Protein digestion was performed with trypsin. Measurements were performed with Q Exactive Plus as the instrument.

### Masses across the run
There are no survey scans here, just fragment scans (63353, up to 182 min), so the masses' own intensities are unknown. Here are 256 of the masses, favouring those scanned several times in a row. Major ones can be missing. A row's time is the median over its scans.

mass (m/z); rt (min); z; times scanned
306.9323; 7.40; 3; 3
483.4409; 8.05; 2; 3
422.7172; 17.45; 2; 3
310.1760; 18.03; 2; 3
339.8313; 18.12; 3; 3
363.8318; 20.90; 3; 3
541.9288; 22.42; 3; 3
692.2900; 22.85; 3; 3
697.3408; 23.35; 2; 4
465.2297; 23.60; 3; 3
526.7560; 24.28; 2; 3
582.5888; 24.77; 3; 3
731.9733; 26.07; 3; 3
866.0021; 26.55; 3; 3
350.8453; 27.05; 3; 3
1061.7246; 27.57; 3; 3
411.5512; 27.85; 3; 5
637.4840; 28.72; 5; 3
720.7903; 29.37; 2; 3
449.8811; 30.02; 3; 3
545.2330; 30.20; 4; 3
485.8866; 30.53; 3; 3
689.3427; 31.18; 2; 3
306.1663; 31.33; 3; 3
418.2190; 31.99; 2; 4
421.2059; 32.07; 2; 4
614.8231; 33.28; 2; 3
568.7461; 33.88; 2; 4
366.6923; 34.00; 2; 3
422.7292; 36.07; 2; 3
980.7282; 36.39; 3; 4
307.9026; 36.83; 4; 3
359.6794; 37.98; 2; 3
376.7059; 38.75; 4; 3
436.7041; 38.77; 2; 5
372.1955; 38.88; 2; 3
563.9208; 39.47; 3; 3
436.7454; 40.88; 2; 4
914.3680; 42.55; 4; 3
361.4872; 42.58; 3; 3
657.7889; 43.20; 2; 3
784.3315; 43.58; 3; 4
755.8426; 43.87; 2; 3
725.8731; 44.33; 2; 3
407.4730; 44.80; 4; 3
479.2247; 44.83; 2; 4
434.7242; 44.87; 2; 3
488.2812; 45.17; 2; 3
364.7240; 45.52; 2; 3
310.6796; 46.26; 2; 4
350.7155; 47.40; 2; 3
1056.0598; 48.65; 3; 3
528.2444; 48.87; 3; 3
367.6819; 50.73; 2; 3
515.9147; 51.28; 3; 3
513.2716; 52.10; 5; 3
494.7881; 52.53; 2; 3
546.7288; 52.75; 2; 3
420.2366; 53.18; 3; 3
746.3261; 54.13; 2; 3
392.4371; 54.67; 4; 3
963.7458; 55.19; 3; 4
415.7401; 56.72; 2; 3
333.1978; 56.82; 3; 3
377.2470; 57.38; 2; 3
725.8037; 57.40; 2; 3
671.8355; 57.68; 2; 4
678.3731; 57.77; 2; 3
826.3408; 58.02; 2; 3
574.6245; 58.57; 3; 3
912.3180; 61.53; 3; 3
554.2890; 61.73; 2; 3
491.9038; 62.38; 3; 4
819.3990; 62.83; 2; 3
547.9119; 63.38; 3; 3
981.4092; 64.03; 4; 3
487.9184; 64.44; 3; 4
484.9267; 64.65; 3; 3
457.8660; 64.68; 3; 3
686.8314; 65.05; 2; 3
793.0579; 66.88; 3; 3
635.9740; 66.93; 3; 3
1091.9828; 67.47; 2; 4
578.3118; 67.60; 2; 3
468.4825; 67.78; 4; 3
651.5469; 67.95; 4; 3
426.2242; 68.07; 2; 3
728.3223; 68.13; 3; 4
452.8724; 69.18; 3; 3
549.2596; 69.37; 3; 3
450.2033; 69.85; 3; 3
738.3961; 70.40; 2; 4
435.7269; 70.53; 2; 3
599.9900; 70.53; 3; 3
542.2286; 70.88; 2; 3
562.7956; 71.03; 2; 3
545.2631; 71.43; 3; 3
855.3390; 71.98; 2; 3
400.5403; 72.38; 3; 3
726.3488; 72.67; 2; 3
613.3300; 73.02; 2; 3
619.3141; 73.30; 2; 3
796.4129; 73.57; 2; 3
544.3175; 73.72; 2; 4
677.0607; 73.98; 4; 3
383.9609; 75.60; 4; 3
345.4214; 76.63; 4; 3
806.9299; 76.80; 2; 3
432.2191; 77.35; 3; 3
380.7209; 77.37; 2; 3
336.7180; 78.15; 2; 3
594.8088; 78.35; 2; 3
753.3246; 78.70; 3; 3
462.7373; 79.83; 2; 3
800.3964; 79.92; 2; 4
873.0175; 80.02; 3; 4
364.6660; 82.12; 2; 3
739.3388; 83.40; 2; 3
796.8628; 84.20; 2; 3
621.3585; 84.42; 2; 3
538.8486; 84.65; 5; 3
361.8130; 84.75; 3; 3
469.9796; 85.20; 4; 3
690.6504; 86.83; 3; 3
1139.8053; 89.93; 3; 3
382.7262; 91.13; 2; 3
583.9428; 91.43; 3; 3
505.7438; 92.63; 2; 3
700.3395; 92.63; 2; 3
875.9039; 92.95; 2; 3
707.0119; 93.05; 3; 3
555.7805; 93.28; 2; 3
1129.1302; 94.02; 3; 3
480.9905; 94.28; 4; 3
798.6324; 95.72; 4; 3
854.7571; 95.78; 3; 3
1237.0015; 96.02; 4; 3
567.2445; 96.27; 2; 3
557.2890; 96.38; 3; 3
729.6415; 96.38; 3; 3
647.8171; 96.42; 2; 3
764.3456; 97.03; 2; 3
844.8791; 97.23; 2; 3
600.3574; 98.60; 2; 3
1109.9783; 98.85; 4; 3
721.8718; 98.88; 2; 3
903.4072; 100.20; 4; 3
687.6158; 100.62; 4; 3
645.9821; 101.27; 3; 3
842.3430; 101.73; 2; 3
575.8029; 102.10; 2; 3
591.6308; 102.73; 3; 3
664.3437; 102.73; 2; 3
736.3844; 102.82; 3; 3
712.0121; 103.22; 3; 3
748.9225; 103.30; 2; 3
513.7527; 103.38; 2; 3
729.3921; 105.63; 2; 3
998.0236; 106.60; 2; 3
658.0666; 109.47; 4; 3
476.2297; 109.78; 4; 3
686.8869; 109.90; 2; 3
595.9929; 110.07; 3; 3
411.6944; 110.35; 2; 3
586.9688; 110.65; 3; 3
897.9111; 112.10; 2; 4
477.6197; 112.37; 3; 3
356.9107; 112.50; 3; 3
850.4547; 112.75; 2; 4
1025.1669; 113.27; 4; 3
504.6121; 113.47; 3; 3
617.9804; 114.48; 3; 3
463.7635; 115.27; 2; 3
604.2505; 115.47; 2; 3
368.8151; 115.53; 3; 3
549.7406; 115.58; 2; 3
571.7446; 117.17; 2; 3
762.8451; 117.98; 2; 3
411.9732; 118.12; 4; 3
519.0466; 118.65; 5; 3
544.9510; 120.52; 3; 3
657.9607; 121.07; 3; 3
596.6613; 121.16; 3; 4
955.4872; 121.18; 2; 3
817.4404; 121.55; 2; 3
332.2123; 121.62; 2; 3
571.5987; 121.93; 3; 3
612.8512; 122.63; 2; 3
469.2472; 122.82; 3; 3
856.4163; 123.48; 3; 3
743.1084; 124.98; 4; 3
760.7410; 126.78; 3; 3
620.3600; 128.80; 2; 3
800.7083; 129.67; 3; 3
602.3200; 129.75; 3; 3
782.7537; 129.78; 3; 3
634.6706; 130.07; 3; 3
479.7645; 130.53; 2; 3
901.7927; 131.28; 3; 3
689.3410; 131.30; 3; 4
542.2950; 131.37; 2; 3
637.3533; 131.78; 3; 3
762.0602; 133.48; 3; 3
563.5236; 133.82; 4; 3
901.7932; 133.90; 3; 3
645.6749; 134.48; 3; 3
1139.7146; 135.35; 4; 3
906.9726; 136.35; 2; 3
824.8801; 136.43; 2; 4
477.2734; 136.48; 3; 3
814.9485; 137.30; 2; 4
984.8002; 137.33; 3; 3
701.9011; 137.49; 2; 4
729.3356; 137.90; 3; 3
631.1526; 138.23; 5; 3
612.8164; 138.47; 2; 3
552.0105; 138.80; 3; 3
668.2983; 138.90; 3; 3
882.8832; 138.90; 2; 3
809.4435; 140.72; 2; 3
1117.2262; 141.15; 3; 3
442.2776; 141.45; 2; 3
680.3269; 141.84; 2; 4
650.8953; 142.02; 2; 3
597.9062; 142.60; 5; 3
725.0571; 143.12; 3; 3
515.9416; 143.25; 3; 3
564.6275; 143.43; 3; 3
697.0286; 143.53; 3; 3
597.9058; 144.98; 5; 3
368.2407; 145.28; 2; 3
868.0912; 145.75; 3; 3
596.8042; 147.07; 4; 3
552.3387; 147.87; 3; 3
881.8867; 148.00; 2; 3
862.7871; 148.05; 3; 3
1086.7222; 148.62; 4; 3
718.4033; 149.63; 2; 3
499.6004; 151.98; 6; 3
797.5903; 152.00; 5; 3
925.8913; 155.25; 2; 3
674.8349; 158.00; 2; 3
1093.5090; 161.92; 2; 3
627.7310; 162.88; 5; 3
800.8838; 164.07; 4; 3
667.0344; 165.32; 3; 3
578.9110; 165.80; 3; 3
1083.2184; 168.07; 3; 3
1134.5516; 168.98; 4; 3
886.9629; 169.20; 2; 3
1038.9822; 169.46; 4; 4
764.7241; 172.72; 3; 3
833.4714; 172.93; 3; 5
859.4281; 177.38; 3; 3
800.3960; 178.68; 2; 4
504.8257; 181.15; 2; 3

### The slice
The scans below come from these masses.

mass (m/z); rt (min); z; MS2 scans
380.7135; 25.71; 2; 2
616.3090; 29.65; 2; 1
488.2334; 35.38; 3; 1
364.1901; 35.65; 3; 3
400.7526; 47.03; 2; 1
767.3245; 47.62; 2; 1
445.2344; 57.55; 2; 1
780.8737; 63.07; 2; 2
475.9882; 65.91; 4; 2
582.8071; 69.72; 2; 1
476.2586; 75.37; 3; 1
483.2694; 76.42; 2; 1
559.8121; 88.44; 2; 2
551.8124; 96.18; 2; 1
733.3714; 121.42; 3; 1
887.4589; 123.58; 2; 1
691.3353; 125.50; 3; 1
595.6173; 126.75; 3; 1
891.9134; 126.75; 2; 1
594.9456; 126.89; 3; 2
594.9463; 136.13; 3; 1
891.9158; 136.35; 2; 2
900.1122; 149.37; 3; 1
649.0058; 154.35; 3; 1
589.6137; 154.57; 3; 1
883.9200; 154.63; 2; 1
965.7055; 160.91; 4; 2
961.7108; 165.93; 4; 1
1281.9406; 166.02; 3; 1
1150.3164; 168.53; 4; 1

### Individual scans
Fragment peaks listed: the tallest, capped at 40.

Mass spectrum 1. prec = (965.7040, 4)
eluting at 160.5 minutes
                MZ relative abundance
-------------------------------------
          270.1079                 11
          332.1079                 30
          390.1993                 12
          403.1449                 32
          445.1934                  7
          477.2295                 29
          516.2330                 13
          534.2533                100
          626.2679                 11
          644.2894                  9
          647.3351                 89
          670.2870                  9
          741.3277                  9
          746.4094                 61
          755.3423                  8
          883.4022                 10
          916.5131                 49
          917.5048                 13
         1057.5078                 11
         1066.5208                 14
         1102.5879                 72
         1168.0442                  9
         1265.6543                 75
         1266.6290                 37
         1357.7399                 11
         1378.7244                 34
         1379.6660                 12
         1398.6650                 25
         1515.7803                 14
Proposed sequence: ASEDLQNVAHNSLM[+15.9949]AMAEETGEHLYWGLVLGSQDK
Probability correct: 0.45
Other candidates: ASEDLQNVAHNSLMAM[+15.9949]AEETGEHLYWGLVLGSQDK (confidence 0.45)
Localization is not certain.
Fragment ions (first sequence): b3-18 270.1079, internal-SED 332.1079, y3 390.1993, b4 403.1449, internal-SEDL 445.1934, y4 477.2295, b5 516.2330, y5 534.2533, b6-18 626.2679, b6 644.2894, y6 647.3351, y7 746.4094, b14-17(2+) 755.3423, y9 916.5131, y19-18(2+) 1057.5078, y19(2+) 1066.5208, y10 1102.5879, y11 1265.6543, y12 1378.7244, b13 1379.6660, y13 1515.7803

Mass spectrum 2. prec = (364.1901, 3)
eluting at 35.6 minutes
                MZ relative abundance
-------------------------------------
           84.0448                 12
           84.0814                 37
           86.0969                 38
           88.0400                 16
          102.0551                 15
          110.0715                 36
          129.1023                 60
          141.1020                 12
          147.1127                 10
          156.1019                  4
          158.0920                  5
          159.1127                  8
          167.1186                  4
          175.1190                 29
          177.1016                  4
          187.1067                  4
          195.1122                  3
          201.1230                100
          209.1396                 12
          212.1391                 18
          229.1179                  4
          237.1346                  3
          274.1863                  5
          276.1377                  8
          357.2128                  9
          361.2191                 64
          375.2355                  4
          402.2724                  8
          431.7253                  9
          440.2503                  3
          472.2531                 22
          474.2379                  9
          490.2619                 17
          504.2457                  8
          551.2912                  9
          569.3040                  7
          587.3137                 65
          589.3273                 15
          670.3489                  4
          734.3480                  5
Proposed sequence: DLKM[+15.9949]PESVR
Probability correct: 0.99
Fragment ions: imm E-18 84.0448, imm K-17 84.0814, imm L/I 86.0969, a1 88.0400, imm E 102.0551, y1-17 158.0920, internal-SV-28 159.1127, y1 175.1190, internal-SV 187.1067, a2 201.1230, b2 229.1179, y2 274.1863, internal-KM[+15.9949] 276.1377, b3 357.2128, y3 361.2191, y7(2+) 431.7253, b4-64 440.2503, y4-18 472.2531, y4 490.2619, b4 504.2457, y5-18 569.3040, y5 587.3137, y6-64 670.3489, y6 734.3480

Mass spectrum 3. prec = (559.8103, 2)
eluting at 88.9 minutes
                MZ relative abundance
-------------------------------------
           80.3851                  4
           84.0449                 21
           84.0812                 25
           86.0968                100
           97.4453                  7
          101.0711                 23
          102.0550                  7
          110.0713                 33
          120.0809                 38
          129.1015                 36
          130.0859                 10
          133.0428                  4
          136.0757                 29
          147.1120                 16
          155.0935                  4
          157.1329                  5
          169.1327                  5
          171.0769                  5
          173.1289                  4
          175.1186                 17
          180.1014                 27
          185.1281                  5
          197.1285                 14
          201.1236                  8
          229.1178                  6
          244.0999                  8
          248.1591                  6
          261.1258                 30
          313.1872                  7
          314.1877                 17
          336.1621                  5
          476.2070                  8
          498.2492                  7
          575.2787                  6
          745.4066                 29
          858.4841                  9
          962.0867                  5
Proposed sequence: IM[+15.9949]LPTAIDTK
Probability correct: 0.90
Fragment ions: imm K-17 84.0812, imm L/I 86.0968, y1-18 129.1015, y1-17 130.0859, y1 147.1120, b2-64 197.1285, y2 248.1591, b2 261.1258, internal-PTAID 498.2492, y7 745.4066, y8 858.4841

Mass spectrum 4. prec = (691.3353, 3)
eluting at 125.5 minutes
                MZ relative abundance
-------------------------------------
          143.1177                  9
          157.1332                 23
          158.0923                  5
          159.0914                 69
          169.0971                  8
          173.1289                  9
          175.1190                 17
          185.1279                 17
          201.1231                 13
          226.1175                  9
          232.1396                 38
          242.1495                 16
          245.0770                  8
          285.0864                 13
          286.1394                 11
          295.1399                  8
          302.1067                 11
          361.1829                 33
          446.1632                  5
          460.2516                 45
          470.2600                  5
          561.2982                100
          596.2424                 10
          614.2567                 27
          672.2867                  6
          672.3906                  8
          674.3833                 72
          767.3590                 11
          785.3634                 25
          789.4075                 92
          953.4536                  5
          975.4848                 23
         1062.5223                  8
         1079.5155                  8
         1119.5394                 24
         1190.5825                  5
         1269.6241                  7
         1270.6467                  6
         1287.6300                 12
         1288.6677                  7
Proposed sequence: ALGLDEGEPAGSWDLTVEGR
Probability correct: 0.99
Fragment ions: a2 157.1332, y1-17 158.0923, imm W 159.0914, internal-PA 169.0971, internal-TV-28 173.1289, y1 175.1190, b2 185.1279, internal-TV 201.1231, internal-PAG 226.1175, y2 232.1396, b3 242.1495, internal-DE 245.0770, internal-GLD 286.1394, y3 361.1829, internal-GSWD 446.1632, y4 460.2516, b5 470.2600, y5 561.2982, internal-PAGSWD 614.2567, y6 674.3833, b8-18 767.3590, b8 785.3634, y7 789.4075, b10 953.4536, y8 975.4848, y9 1062.5223, y10 1119.5394, y11 1190.5825, y12-18 1269.6241, y12 1287.6300

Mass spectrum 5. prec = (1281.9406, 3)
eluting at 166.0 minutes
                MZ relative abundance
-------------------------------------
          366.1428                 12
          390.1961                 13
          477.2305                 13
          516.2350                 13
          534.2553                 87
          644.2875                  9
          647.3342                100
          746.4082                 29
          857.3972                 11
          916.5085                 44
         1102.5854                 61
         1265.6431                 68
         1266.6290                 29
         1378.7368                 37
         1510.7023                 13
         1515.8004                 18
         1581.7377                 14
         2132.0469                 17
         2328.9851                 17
Proposed sequence: ASEDLQNVAHNSLMAMAEETGEHLYWGLVLGSQDK
Probability correct: 0.90
Fragment ions: y3 390.1961, y4 477.2305, b5 516.2350, y5 534.2553, b6 644.2875, y6 647.3342, y7 746.4082, b8 857.3972, y9 916.5085, y10 1102.5854, y11 1265.6431, y12 1378.7368, b14 1510.7023, y13 1515.8004, b15 1581.7377, y19 2132.0469, b22 2328.9851

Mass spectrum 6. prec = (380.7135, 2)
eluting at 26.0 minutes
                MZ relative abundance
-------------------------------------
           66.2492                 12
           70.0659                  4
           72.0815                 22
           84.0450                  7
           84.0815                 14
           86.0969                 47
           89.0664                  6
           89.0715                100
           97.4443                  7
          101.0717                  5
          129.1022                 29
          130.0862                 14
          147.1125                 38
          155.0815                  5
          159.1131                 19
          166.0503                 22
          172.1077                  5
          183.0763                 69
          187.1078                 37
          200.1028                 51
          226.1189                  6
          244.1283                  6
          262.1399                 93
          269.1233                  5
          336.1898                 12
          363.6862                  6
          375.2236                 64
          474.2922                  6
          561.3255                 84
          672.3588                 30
Proposed sequence: AQSVIDK
Probability correct: 0.99
Fragment ions: imm V 72.0815, imm Q-17 84.0450, imm K-17 84.0815, imm L/I 86.0969, imm Q 101.0717, y1-18 129.1022, y1-17 130.0862, y1 147.1125, internal-SV-28 159.1131, a2 172.1077, b2-17 183.0763, internal-SV 187.1078, b2 200.1028, y2-18 244.1283, y2 262.1399, b3-18 269.1233, y6-18(2+) 336.1898, y3 375.2236, y4 474.2922, y5 561.3255, y6-17 672.3588

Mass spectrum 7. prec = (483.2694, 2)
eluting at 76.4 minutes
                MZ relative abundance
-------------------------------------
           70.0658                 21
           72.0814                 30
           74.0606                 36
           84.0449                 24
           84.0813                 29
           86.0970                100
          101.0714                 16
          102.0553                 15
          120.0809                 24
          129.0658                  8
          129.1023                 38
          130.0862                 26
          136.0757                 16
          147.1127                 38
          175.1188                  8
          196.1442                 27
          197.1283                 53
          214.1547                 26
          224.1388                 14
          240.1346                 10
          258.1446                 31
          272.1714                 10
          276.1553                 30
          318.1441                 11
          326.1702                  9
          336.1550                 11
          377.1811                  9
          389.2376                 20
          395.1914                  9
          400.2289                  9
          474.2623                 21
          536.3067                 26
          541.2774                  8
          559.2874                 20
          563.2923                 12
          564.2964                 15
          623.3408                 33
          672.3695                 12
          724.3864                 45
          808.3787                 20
Proposed sequence: QLTSFIEK
Probability correct: 0.99
Fragment ions: imm T 74.0606, imm E-18 84.0449, imm K-17 84.0813, imm L/I 86.0970, a1 101.0714, imm E 102.0553, imm F 120.0809, y1-18 129.1023, y1-17 130.0862, y1 147.1127, a2 214.1547, b2-18 224.1388, y2-18 258.1446, y2 276.1553, internal-TSF-18 318.1441, b3-17 326.1702, internal-TSF 336.1550, y3 389.2376, precursor-18(2+) 474.2623, y4 536.3067, b5-18 559.2874, y5 623.3408, b6-18 672.3695, y6 724.3864

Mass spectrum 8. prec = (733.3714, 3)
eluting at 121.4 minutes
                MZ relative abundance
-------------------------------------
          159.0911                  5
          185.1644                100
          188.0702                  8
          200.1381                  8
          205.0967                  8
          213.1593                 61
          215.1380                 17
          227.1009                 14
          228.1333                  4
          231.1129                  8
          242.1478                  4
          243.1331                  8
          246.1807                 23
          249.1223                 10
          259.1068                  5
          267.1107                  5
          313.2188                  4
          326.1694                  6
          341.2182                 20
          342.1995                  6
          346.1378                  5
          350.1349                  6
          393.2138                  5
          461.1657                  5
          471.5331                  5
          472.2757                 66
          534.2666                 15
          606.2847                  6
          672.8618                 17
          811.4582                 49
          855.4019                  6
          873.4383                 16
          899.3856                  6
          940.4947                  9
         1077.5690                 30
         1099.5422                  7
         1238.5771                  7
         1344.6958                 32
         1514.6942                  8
Proposed sequence: VLEFSDYPGIHEPLEPEVK
Probability correct: 0.90
Fragment ions: a2 185.1644, b2 213.1593, internal-LE-28 215.1380, internal-EP 227.1009, internal-LE 243.1331, y2 246.1807, internal-HE 267.1107, internal-PEV 326.1694, b3 342.1995, internal-FSD 350.1349, y4 472.2757, internal-PGIHE 534.2666, y12(2+) 672.8618, y7 811.4582, y8 940.4947, y9 1077.5690, y12 1344.6958

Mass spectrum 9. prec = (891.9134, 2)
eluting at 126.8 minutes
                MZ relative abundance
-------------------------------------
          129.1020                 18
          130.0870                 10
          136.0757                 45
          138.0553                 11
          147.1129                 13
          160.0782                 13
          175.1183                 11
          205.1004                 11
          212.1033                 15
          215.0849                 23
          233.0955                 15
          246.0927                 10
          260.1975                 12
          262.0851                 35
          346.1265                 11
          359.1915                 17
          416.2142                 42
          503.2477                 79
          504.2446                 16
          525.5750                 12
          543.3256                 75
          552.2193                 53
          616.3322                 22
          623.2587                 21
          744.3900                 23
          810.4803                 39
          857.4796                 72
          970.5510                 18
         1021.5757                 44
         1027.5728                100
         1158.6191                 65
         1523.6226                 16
Proposed sequence: MTMNM[+15.9949]MGLLQLSGPDK
Probability correct: 0.95
Fragment ions: y1-18 129.1020, y1-17 130.0870, y1 147.1129, a2 205.1004, b2-18 215.0849, b2 233.0955, internal-MN 246.0927, internal-NM[+15.9949] 262.0851, b3-18 346.1265, y3 359.1915, y4 416.2142, y5 503.2477, y6 616.3322, y7 744.3900, y8 857.4796, y9 970.5510, y10 1027.5728, y11 1158.6191

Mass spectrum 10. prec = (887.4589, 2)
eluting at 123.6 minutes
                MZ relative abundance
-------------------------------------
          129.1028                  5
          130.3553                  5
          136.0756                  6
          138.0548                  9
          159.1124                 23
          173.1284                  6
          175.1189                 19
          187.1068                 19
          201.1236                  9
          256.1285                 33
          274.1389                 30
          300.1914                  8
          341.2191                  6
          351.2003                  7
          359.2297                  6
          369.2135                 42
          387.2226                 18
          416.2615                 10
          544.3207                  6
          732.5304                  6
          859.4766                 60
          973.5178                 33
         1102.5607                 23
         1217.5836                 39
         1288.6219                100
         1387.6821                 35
Proposed sequence: SVSLVADENPFAQGALR
Probability correct: 0.99
Fragment ions: a2 159.1124, internal-SL-28 173.1284, y1 175.1189, b2 187.1068, internal-SL 201.1236, b3-18 256.1285, b3 274.1389, internal-VSL 300.1914, a4 359.2297, b4-18 369.2135, b4 387.2226, y4 416.2615, y5 544.3207, y8 859.4766, y9 973.5178, y10 1102.5607, y11 1217.5836, y12 1288.6219, y13 1387.6821

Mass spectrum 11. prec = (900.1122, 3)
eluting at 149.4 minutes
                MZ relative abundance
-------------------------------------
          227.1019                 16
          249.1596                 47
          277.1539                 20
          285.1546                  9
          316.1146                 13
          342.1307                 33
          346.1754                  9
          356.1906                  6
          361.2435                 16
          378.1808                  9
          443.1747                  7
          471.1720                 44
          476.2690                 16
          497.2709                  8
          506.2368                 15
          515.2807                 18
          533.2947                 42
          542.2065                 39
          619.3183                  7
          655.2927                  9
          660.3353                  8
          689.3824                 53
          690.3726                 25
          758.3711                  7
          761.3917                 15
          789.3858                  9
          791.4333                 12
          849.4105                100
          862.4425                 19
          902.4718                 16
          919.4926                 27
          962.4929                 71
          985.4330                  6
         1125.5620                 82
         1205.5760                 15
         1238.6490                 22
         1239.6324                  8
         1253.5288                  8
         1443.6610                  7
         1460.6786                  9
Proposed sequence: YLSISNIQPEDEAIYIC[+57.0215]GVGDTIK
Probability correct: 0.90
Fragment ions: internal-PE 227.1019, a2 249.1596, b2 277.1539, internal-DEA 316.1146, internal-PED 342.1307, b3-18 346.1754, internal-NIQ 356.1906, y3 361.2435, internal-PEDE 471.1720, y4 476.2690, y5-18 515.2807, y5 533.2947, internal-PEDEA 542.2065, internal-PEDEAI 655.2927, b6-18 660.3353, y7 689.3824, b7 791.4333, y8 849.4105, b8-17 902.4718, b8 919.4926, y9 962.4929, y10 1125.5620, y11 1238.6490, b13-17 1443.6610, b13 1460.6786

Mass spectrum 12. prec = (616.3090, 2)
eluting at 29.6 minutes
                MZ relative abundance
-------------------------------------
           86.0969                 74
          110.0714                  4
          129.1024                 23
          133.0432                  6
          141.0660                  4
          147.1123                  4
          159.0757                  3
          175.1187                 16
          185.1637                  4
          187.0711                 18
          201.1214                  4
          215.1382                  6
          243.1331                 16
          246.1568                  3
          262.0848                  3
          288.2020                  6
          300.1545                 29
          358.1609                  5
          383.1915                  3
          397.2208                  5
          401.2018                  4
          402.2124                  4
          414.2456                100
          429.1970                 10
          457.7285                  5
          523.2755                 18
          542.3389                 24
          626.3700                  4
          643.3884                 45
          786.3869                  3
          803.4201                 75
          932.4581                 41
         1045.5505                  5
Proposed sequence: ADLEC[+57.0215]TKPAAR
Probability correct: 0.99
Fragment ions: imm L/I 86.0969, imm C(cam) 133.0432, a2 159.0757, y1 175.1187, b2 187.0711, internal-LE-28 215.1382, internal-LE 243.1331, y2 246.1568, internal-C[+57.0215]T 262.0848, b3 300.1545, internal-DLE 358.1609, y4-17 397.2208, a4 401.2018, y7(2+) 402.2124, y4 414.2456, b4 429.1970, y8-18(2+) 457.7285, y9(2+) 523.2755, y5 542.3389, y6 643.3884, y7-17 786.3869, y7 803.4201, y8 932.4581, y9 1045.5505

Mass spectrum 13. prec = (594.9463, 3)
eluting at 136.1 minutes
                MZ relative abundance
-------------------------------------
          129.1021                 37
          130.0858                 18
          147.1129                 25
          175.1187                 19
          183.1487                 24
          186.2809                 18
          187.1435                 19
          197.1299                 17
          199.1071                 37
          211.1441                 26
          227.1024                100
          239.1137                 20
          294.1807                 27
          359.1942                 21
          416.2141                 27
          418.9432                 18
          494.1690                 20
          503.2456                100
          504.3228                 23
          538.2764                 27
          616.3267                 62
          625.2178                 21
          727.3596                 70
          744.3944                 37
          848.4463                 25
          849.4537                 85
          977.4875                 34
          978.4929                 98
Proposed sequence: MTM[+15.9949]NMMGLLQLSGPDK
Probability correct: 0.45
Other candidates: M[+15.9949]TMNMMGLLQLSGPDK (confidence 0.35); MTMNM[+15.9949]MGLLQLSGPDK (confidence 0.15)
Localization is not certain.
Fragment ions (first sequence): y1-18 129.1021, y1-17 130.0858, y1 147.1129, y3 359.1942, y4 416.2141, b4 494.1690, y5 503.2456, y6 616.3267, b5 625.2178, y7-17 727.3596, y7 744.3944

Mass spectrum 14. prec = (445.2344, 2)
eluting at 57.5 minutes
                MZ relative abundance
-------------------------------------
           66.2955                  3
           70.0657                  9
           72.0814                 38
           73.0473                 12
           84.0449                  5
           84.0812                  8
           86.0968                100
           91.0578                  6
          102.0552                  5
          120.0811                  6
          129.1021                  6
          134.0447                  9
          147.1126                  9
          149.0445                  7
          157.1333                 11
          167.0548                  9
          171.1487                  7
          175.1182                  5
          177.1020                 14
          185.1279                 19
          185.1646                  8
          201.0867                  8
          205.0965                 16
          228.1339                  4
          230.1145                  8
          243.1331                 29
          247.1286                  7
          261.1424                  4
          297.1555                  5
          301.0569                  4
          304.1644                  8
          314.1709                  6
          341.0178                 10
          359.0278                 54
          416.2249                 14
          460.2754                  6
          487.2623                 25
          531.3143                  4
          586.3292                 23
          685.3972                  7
Proposed sequence: not identified

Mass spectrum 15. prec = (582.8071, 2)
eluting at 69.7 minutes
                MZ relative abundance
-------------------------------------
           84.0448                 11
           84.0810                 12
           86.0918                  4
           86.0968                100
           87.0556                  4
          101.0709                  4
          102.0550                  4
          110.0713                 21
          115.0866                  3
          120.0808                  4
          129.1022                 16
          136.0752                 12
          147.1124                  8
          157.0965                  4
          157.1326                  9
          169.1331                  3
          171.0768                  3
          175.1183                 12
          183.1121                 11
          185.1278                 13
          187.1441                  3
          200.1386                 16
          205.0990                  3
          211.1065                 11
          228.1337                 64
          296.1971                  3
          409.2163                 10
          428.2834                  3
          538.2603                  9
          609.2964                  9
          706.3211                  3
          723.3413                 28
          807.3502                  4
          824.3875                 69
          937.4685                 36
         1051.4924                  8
Proposed sequence: LNITNAEAYR
Probability correct: 0.90
Fragment ions: imm E-18 84.0448, imm L/I 86.0968, imm N 87.0556, imm E 102.0550, imm Y 136.0752, y1 175.1183, a2 200.1386, b2-17 211.1065, b2 228.1337, y3 409.2163, y4 538.2603, y5 609.2964, y6 723.3413, y7 824.3875, y8 937.4685

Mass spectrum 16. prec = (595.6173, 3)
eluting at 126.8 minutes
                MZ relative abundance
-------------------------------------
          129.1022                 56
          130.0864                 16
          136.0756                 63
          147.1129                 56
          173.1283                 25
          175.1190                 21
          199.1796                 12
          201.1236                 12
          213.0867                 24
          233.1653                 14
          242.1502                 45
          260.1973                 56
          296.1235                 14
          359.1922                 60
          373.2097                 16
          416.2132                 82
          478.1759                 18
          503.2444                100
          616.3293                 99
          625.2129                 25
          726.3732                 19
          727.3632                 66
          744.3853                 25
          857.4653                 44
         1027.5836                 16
Proposed sequence: MTMNM[+15.9949]MGLLQLSGPDK isolated at M+2
Probability correct: 0.55
Other candidates: MTM[+15.9949]NMMGLLQLSGPDK isolated at M+2 (confidence 0.20); M[+15.9949]TMNMMGLLQLSGPDK isolated at M+2 (confidence 0.15); MTMNMM[+15.9949]GLLQLSGPDK isolated at M+2 (confidence 0.05)
Localization is not certain.
Fragment ions (first sequence): y1-18 129.1022, y1-17 130.0864, y1 147.1129, internal-LS-28 173.1283, internal-LS 201.1236, internal-PD 213.0867, internal-LQ 242.1502, y3 359.1922, y4 416.2132, b4 478.1759, y5 503.2444, y6 616.3293, b5 625.2129, y7-18 726.3732, y7-17 727.3632, y7 744.3853, y8 857.4653, y10 1027.5836

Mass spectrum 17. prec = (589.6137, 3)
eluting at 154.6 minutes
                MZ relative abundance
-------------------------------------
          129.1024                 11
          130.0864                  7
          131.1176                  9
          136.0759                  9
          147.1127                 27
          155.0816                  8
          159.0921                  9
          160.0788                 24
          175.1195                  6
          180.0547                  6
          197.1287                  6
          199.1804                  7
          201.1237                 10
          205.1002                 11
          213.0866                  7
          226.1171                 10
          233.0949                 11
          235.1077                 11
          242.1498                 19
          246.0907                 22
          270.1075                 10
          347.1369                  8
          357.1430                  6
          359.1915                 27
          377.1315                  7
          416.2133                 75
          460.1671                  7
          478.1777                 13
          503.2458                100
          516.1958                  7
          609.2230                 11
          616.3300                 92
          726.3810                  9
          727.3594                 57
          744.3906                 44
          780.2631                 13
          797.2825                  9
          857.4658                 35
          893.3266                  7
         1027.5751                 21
Relative to scan 9, the neutral mass is about 15.99 Da lighter. The peaks in common include that scan's y1, y3, y4, y5, y6, y7, y8 and y10.
Proposed sequence: MTMNMMGLLQLSGPDK
Probability correct: 0.99
Fragment ions: y1-18 129.1024, y1-17 130.0864, y1 147.1127, internal-GP 155.0816, internal-LS 201.1237, a2 205.1002, internal-PD 213.0866, b2 233.0949, internal-LQ 242.1498, internal-MN 246.0907, internal-GPD 270.1075, internal-TMN 347.1369, internal-SGPD 357.1430, y3 359.1915, internal-MNM 377.1315, y4 416.2133, b4-18 460.1671, b4 478.1777, y5 503.2458, b5 609.2230, y6 616.3300, y7-18 726.3810, y7-17 727.3594, y7 744.3906, b7 797.2825, y8 857.4658, y10 1027.5751

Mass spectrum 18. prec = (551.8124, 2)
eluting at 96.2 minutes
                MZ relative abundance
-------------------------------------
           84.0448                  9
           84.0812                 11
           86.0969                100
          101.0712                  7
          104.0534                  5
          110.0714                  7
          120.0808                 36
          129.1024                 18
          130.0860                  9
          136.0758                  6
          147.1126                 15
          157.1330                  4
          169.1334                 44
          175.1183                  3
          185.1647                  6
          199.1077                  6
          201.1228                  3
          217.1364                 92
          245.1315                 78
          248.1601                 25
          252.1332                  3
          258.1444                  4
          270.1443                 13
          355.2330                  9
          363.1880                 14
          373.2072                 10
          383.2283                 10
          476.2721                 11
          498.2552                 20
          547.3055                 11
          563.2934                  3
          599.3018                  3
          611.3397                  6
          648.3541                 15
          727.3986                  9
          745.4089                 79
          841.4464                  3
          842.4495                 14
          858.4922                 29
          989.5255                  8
Relative to scan 3, this peptide measures about 16.00 Da lighter. Shared peaks include that scan's y1, y2, y7 and y8. Moved by the same mass: that scan's b2 to 245.1315.
Proposed sequence: IMLPTAIDTK
Probability correct: 0.99
Fragment ions: imm K-17 84.0812, imm L/I 86.0969, imm M 104.0534, y1-18 129.1024, y1-17 130.0860, y1 147.1126, internal-PT 199.1077, a2 217.1364, b2 245.1315, y2 248.1601, internal-PTA-18 252.1332, internal-PTA 270.1443, y3 363.1880, y7(2+) 373.2072, internal-LPTA 383.2283, y4 476.2721, internal-PTAID 498.2552, y5 547.3055, internal-PTAIDT 599.3018, y6 648.3541, y7-18 727.3986, y7 745.4089, y8 858.4922, y9 989.5255

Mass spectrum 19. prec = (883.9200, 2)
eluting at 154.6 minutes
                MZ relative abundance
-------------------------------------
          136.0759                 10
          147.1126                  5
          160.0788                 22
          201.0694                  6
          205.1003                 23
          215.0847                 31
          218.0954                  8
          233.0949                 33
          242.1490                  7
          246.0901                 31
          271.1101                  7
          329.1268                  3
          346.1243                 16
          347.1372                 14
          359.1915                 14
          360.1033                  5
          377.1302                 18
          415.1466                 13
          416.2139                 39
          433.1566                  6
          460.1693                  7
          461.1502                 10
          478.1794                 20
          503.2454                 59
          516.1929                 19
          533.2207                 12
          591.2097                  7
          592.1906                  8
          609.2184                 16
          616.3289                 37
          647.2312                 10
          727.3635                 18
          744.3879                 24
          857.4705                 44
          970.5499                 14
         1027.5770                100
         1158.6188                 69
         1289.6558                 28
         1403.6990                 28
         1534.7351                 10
Same neutral mass as scan 17, in a different charge state and at about the same time. Shared peaks include scan 17's y1, y3, y4, y5, y6, y7, y8 and y10.
Proposed sequence: MTMNMMGLLQLSGPDK
Probability correct: 0.99
Fragment ions: y1 147.1126, a2 205.1003, b2-18 215.0847, internal-MN-28 218.0954, b2 233.0949, internal-LQ 242.1490, internal-MN 246.0901, internal-TMN-18 329.1268, b3-18 346.1243, internal-TMN 347.1372, y3 359.1915, internal-MNM 377.1302, y4 416.2139, b4-18 460.1693, b4-17 461.1502, b4 478.1794, y5 503.2454, b5-18 591.2097, b5-17 592.1906, b5 609.2184, y6 616.3289, y7-17 727.3635, y7 744.3879, y8 857.4705, y9 970.5499, y10 1027.5770, y11 1158.6188, y12 1289.6558, y13 1403.6990, y14 1534.7351

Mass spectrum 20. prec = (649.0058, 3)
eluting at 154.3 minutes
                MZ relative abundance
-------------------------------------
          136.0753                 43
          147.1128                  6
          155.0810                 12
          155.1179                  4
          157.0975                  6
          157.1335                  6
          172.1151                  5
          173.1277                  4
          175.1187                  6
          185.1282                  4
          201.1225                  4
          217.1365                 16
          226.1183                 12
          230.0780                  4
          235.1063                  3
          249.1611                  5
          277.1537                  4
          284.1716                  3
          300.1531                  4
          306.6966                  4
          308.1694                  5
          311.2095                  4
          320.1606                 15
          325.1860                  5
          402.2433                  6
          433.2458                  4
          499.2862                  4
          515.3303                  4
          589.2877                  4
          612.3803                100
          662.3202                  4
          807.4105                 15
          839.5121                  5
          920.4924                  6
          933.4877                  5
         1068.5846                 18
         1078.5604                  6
Proposed sequence: [+43.0058]-LYIDETVNDNIPLNLR
Probability correct: 0.85
Fragment ions: imm Y 136.0753, b1 157.0975, internal-TV-28 173.1277, y1 175.1187, internal-TV 201.1225, internal-ND 230.0780, internal-YI-28 249.1611, internal-YI 277.1537, y5(2+) 306.6966, b2 320.1606, internal-NIP 325.1860, y3 402.2433, b3 433.2458, y4 515.3303, y5 612.3803, y7 839.5121, y9 1068.5846

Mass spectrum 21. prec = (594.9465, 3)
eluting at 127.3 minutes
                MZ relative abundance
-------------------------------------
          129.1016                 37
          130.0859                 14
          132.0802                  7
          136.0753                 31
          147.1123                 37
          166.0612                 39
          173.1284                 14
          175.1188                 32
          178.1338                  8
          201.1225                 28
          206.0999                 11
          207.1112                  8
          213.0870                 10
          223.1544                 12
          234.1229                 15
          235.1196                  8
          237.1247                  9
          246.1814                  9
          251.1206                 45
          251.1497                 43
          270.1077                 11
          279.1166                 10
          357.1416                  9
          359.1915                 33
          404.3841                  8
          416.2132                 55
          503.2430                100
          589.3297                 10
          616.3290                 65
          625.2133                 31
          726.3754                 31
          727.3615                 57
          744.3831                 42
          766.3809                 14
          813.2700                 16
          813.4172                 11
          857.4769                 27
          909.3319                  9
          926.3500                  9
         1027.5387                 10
Proposed sequence: MTMNM[+15.9949]MGLLQLSGPDK
Probability correct: 0.35
Other candidates: MTM[+15.9949]NMMGLLQLSGPDK (confidence 0.35); M[+15.9949]TMNMMGLLQLSGPDK (confidence 0.25)
Localization is not certain.
Fragment ions (first sequence): y1-18 129.1016, y1-17 130.0859, y1 147.1123, internal-LS-28 173.1284, internal-LS 201.1225, internal-PD 213.0870, internal-GPD 270.1077, internal-SGPD 357.1416, y3 359.1915, y4 416.2132, y5 503.2430, y6 616.3290, b5 625.2133, y7-18 726.3754, y7-17 727.3615, y7 744.3831, b7 813.2700, y8 857.4769, b8-17 909.3319, b8 926.3500

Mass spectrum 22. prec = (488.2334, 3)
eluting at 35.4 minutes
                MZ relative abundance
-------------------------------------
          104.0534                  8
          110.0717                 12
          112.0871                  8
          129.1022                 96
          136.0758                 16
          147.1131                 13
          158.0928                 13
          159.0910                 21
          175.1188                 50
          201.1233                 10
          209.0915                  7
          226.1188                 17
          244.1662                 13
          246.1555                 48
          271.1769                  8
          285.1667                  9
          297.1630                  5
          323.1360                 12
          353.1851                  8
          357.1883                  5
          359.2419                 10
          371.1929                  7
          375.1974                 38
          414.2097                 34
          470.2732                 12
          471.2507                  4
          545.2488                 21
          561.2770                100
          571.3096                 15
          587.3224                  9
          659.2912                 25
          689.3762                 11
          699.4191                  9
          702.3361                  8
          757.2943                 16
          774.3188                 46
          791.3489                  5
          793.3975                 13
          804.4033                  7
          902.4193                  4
Proposed sequence: RQEMNDKWEAR
Probability correct: 0.99
Fragment ions: imm M 104.0534, imm R-17 112.0871, y1-17 158.0928, imm W 159.0910, y1 175.1188, y2 246.1555, b2 285.1667, y3-18 357.1883, y3 375.1974, b3 414.2097, b4 545.2488, y4 561.2770, b5 659.2912, y5 689.3762, b6-17 757.2943, b6 774.3188, y6 804.4033, b7 902.4193

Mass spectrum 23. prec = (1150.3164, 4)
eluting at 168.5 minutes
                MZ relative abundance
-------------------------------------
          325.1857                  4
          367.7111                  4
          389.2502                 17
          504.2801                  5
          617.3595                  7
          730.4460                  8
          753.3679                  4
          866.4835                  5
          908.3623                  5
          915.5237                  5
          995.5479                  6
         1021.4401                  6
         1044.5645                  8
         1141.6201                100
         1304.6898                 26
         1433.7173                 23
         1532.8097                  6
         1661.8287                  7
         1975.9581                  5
Proposed sequence: IYEDSDANLQLQGFYEEVANPLLTNVEVEYPENAILDLTR
Probability correct: 0.90
Fragment ions: internal-NPL 325.1857, y3 389.2502, y4 504.2801, y5 617.3595, y6 730.4460, b8 908.3623, y8 915.5237, b9 1021.4401, y9 1044.5645, y10 1141.6201, y11 1304.6898, y12 1433.7173, y13 1532.8097, y14 1661.8287, y17 1975.9581

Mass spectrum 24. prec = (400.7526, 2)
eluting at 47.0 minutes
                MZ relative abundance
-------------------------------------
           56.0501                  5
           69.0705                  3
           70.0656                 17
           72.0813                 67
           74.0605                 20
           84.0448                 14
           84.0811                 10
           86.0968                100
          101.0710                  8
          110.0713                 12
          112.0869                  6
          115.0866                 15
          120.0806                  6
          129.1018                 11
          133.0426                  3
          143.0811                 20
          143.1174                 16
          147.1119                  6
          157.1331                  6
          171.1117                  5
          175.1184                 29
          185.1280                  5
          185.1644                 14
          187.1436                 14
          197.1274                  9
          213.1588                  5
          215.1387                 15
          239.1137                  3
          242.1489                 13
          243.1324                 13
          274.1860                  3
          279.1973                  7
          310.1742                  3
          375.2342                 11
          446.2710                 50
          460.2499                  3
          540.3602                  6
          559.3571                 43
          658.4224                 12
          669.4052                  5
Proposed sequence: AAVIAVTR
Probability correct: 0.99
Fragment ions: imm V 72.0813, imm T 74.0605, imm L/I 86.0968, imm R-17 112.0869, a2 115.0866, b2 143.0811, internal-AV-28 143.1174, internal-IA-28 157.1331, internal-AV 171.1117, y1 175.1184, internal-IA 185.1280, internal-VI-28 185.1644, internal-VI 213.1588, b3 242.1489, y3 375.2342, y4 446.2710, y5 559.3571, y6 658.4224

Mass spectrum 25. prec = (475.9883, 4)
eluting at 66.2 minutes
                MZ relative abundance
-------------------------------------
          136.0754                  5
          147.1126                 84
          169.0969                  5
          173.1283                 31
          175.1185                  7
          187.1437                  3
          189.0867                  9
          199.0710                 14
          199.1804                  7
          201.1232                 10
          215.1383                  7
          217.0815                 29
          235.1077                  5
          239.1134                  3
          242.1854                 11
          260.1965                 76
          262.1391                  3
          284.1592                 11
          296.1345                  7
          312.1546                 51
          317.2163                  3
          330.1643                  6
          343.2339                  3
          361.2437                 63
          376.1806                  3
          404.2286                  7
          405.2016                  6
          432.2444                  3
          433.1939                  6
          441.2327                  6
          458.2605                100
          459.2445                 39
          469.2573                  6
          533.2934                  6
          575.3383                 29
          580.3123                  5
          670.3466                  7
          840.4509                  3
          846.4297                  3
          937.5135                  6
Proposed sequence: no confident match

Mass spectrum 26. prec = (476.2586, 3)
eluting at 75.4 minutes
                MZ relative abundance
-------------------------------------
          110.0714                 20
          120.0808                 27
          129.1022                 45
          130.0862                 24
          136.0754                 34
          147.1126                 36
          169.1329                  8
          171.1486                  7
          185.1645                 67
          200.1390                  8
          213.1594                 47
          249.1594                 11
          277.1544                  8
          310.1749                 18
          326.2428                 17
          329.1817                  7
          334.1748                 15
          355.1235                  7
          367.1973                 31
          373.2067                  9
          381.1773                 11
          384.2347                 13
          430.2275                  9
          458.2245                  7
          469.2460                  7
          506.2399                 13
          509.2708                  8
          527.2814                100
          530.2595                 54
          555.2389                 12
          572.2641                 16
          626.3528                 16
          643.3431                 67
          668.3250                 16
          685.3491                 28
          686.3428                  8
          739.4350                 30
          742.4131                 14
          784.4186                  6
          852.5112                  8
Proposed sequence: AKEENLVIYGYK
Probability correct: 0.99
Fragment ions: y1-18 129.1022, y1-17 130.0862, imm Y 136.0754, y1 147.1126, internal-LV-28 185.1645, b2 200.1390, internal-LV 213.1594, internal-IY-28 249.1594, internal-IY 277.1544, y2 310.1749, internal-LVI 326.2428, b3 329.1817, b6-18(2+) 334.1748, y3 367.1973, a4 430.2275, b4 458.2245, y4 530.2595, b5-17 555.2389, b5 572.2641, y5 643.3431, b6-17 668.3250, b6 685.3491, y6 742.4131, b7 784.4186

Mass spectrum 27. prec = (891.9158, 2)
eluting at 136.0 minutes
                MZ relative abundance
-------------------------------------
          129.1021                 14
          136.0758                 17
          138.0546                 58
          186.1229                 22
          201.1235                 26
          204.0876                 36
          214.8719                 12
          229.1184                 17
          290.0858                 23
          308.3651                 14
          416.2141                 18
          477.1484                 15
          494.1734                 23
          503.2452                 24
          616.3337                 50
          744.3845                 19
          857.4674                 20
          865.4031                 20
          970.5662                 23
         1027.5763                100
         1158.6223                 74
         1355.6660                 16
The same precursor as scan 9, but 9 min later. A modification may sit on another residue here, which would move the fragments between the two sites. Recurring here: that scan's y4, y5, y6, y7, y8, y9, y10 and y11.
Proposed sequence: MTM[+15.9949]NMMGLLQLSGPDK
Probability correct: 0.60
Other candidates: M[+15.9949]TMNMMGLLQLSGPDK (confidence 0.40)
Localization is not certain.
Fragment ions (first sequence): y1-18 129.1021, internal-LS 201.1235, y4 416.2141, b4-17 477.1484, b4 494.1734, y5 503.2452, y6 616.3337, y7 744.3845, y8 857.4674, y9 970.5662, y10 1027.5763, y11 1158.6223

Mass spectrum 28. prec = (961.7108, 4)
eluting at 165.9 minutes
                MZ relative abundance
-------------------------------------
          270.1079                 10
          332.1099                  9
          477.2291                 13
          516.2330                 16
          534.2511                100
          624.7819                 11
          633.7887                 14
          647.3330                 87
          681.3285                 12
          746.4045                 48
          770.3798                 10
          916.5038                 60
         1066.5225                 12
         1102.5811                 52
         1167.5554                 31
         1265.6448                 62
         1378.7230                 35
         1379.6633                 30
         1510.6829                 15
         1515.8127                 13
Same neutral mass as scan 5, in a different charge state and at about the same time. Recurring here: that scan's y5, y6, y7, y9, y10, y11, y12 and y13.
Proposed sequence: ASEDLQNVAHNSLMAMAEETGEHLYWGLVLGSQDK
Probability correct: 0.90
Fragment ions: b3-18 270.1079, internal-SED 332.1099, y4 477.2291, b5 516.2330, y5 534.2511, b12-18(2+) 624.7819, b12(2+) 633.7887, y6 647.3330, b13-18(2+) 681.3285, y7 746.4045, y9 916.5038, y19(2+) 1066.5225, y10 1102.5811, y21(2+) 1167.5554, y11 1265.6448, y12 1378.7230, b13 1379.6633, b14 1510.6829, y13 1515.8127

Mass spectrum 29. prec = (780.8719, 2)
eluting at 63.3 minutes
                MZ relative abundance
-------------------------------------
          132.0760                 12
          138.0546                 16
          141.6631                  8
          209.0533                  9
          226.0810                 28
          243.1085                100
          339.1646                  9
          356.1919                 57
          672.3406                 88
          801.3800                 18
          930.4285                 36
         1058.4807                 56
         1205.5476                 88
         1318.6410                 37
Proposed sequence: NQLFQEEPSAQNR
Probability correct: 0.99
Fragment ions: b2-17 226.0810, b2 243.1085, b3-17 339.1646, b3 356.1919, y6 672.3406, y7 801.3800, y8 930.4285, y9 1058.4807, y10 1205.5476, y11 1318.6410

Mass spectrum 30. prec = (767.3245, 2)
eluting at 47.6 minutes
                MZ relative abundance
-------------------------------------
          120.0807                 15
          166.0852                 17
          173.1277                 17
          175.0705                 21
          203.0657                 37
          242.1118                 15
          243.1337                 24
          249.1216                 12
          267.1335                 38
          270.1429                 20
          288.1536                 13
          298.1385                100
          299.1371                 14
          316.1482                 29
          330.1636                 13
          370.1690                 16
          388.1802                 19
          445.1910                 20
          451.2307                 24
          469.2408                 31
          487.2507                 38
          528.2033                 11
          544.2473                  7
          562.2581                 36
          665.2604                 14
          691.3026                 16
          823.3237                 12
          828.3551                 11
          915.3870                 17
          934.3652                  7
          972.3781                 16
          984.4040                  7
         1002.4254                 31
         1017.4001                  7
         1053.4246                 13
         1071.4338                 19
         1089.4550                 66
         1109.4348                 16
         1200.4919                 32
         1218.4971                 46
Proposed sequence: DSIESSSHEHGTTF
Probability correct: 0.99
Fragment ions: imm F 120.0807, y1 166.0852, a2 175.0705, b2 203.0657, internal-IE 243.1337, y2-18 249.1216, y2 267.1335, a3 288.1536, b3-18 298.1385, b3 316.1482, internal-SIE 330.1636, b4 445.1910, y5-18 544.2473, y5 562.2581, y6 691.3026, y7 828.3551, y8 915.3870, b9 972.3781, y9-18 984.4040, y9 1002.4254, y10-18 1071.4338, y10 1089.4550, b10 1109.4348, y11-18 1200.4919, y11 1218.4971

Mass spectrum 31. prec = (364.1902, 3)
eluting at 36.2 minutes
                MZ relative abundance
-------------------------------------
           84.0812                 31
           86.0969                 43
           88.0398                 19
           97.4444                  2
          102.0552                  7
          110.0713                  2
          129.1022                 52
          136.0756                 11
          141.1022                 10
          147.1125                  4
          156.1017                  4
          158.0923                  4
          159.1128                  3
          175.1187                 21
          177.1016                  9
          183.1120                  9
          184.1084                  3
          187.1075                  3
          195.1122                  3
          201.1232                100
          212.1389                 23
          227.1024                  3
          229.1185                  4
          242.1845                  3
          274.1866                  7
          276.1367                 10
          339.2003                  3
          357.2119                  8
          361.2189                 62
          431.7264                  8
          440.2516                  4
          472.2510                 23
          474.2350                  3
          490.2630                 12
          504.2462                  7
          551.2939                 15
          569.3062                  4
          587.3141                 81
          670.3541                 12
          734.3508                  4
The same precursor as scan 2. Recurring here: scan 2's b4, y1, y2, y3, y4, y5, y6 and y7(2+).
Proposed sequence: DLKM[+15.9949]PESVR
Probability correct: 0.99
Fragment ions: imm K-17 84.0812, imm L/I 86.0969, a1 88.0398, imm E 102.0552, y1-17 158.0923, internal-SV-28 159.1128, y1 175.1187, internal-SV 187.1075, a2 201.1232, internal-PE 227.1024, b2 229.1185, internal-LK 242.1845, y2 274.1866, internal-KM[+15.9949] 276.1367, b3-18 339.2003, b3 357.2119, y3 361.2189, y7(2+) 431.7264, b4-64 440.2516, y4-18 472.2510, y4 490.2630, b4 504.2462, y5-18 569.3062, y5 587.3141, y6-64 670.3541, y6 734.3508

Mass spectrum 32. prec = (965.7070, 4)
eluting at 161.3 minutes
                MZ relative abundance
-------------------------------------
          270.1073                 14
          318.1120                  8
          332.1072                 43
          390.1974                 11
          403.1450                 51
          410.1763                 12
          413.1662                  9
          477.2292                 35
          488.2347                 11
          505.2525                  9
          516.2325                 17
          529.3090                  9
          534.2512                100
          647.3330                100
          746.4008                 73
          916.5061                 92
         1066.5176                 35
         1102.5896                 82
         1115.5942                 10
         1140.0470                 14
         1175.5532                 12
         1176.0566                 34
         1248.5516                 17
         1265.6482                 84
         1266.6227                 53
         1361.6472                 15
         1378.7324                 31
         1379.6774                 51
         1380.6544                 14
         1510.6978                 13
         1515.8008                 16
Compared with scan 28, the neutral mass is about 15.98 Da heavier. The peaks in common include that scan's y6, y7, y9, y10, y11, y12, y13 and y19(2+). Moved by the same mass, divided by the ion's charge: that scan's y21(2+) to 1175.5532.
Proposed sequence: ASEDLQNVAHNSLMAM[+15.9949]AEETGEHLYWGLVLGSQDK
Probability correct: 0.90
Fragment ions: b3-18 270.1073, internal-SED 332.1072, y3 390.1974, b4 403.1450, internal-AHNS 410.1763, y4 477.2292, a5 488.2347, b5 516.2325, y5 534.2512, y6 647.3330, y7 746.4008, y9 916.5061, y19(2+) 1066.5176, y10 1102.5896, y20(2+) 1140.0470, y21(2+) 1175.5532, b12-18 1248.5516, y11 1265.6482, b13-18 1361.6472, y12 1378.7324, b14 1510.6978, y13 1515.8008

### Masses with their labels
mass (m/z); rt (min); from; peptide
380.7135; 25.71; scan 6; AQSVIDK
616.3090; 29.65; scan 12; ADLEC[+57.0215]TKPAAR
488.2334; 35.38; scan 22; RQEMNDKWEAR
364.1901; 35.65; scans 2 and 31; DLKM[+15.9949]PESVR
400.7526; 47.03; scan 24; AAVIAVTR
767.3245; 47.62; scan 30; DSIESSSHEHGTTF
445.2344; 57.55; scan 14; unassigned
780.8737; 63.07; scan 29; NQLFQEEPSAQNR
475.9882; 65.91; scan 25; unassigned
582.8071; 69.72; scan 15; LNITNAEAYR
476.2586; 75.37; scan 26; AKEENLVIYGYK
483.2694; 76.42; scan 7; QLTSFIEK
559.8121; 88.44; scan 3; IM[+15.9949]LPTAIDTK
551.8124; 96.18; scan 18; IMLPTAIDTK
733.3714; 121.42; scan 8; VLEFSDYPGIHEPLEPEVK
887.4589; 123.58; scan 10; SVSLVADENPFAQGALR
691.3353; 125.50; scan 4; ALGLDEGEPAGSWDLTVEGR
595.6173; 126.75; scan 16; MTMNM[+15.9949]MGLLQLSGPDK isolated at M+2 (site uncertain)
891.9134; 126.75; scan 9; MTMNM[+15.9949]MGLLQLSGPDK
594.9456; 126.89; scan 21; MTMNM[+15.9949]MGLLQLSGPDK (site uncertain)
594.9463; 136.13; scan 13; MTM[+15.9949]NMMGLLQLSGPDK (site uncertain)
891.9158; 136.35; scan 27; MTM[+15.9949]NMMGLLQLSGPDK (site uncertain)
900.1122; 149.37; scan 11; YLSISNIQPEDEAIYIC[+57.0215]GVGDTIK
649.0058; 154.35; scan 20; [+43.0058]-LYIDETVNDNIPLNLR
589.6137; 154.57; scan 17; MTMNMMGLLQLSGPDK
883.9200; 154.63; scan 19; MTMNMMGLLQLSGPDK
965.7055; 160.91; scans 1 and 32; ASEDLQNVAHNSLMAM[+15.9949]AEETGEHLYWGLVLGSQDK
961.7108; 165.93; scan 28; ASEDLQNVAHNSLMAMAEETGEHLYWGLVLGSQDK
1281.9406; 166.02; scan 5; ASEDLQNVAHNSLMAMAEETGEHLYWGLVLGSQDK
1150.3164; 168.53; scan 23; IYEDSDANLQLQGFYEEVANPLLTNVEVEYPENAILDLTR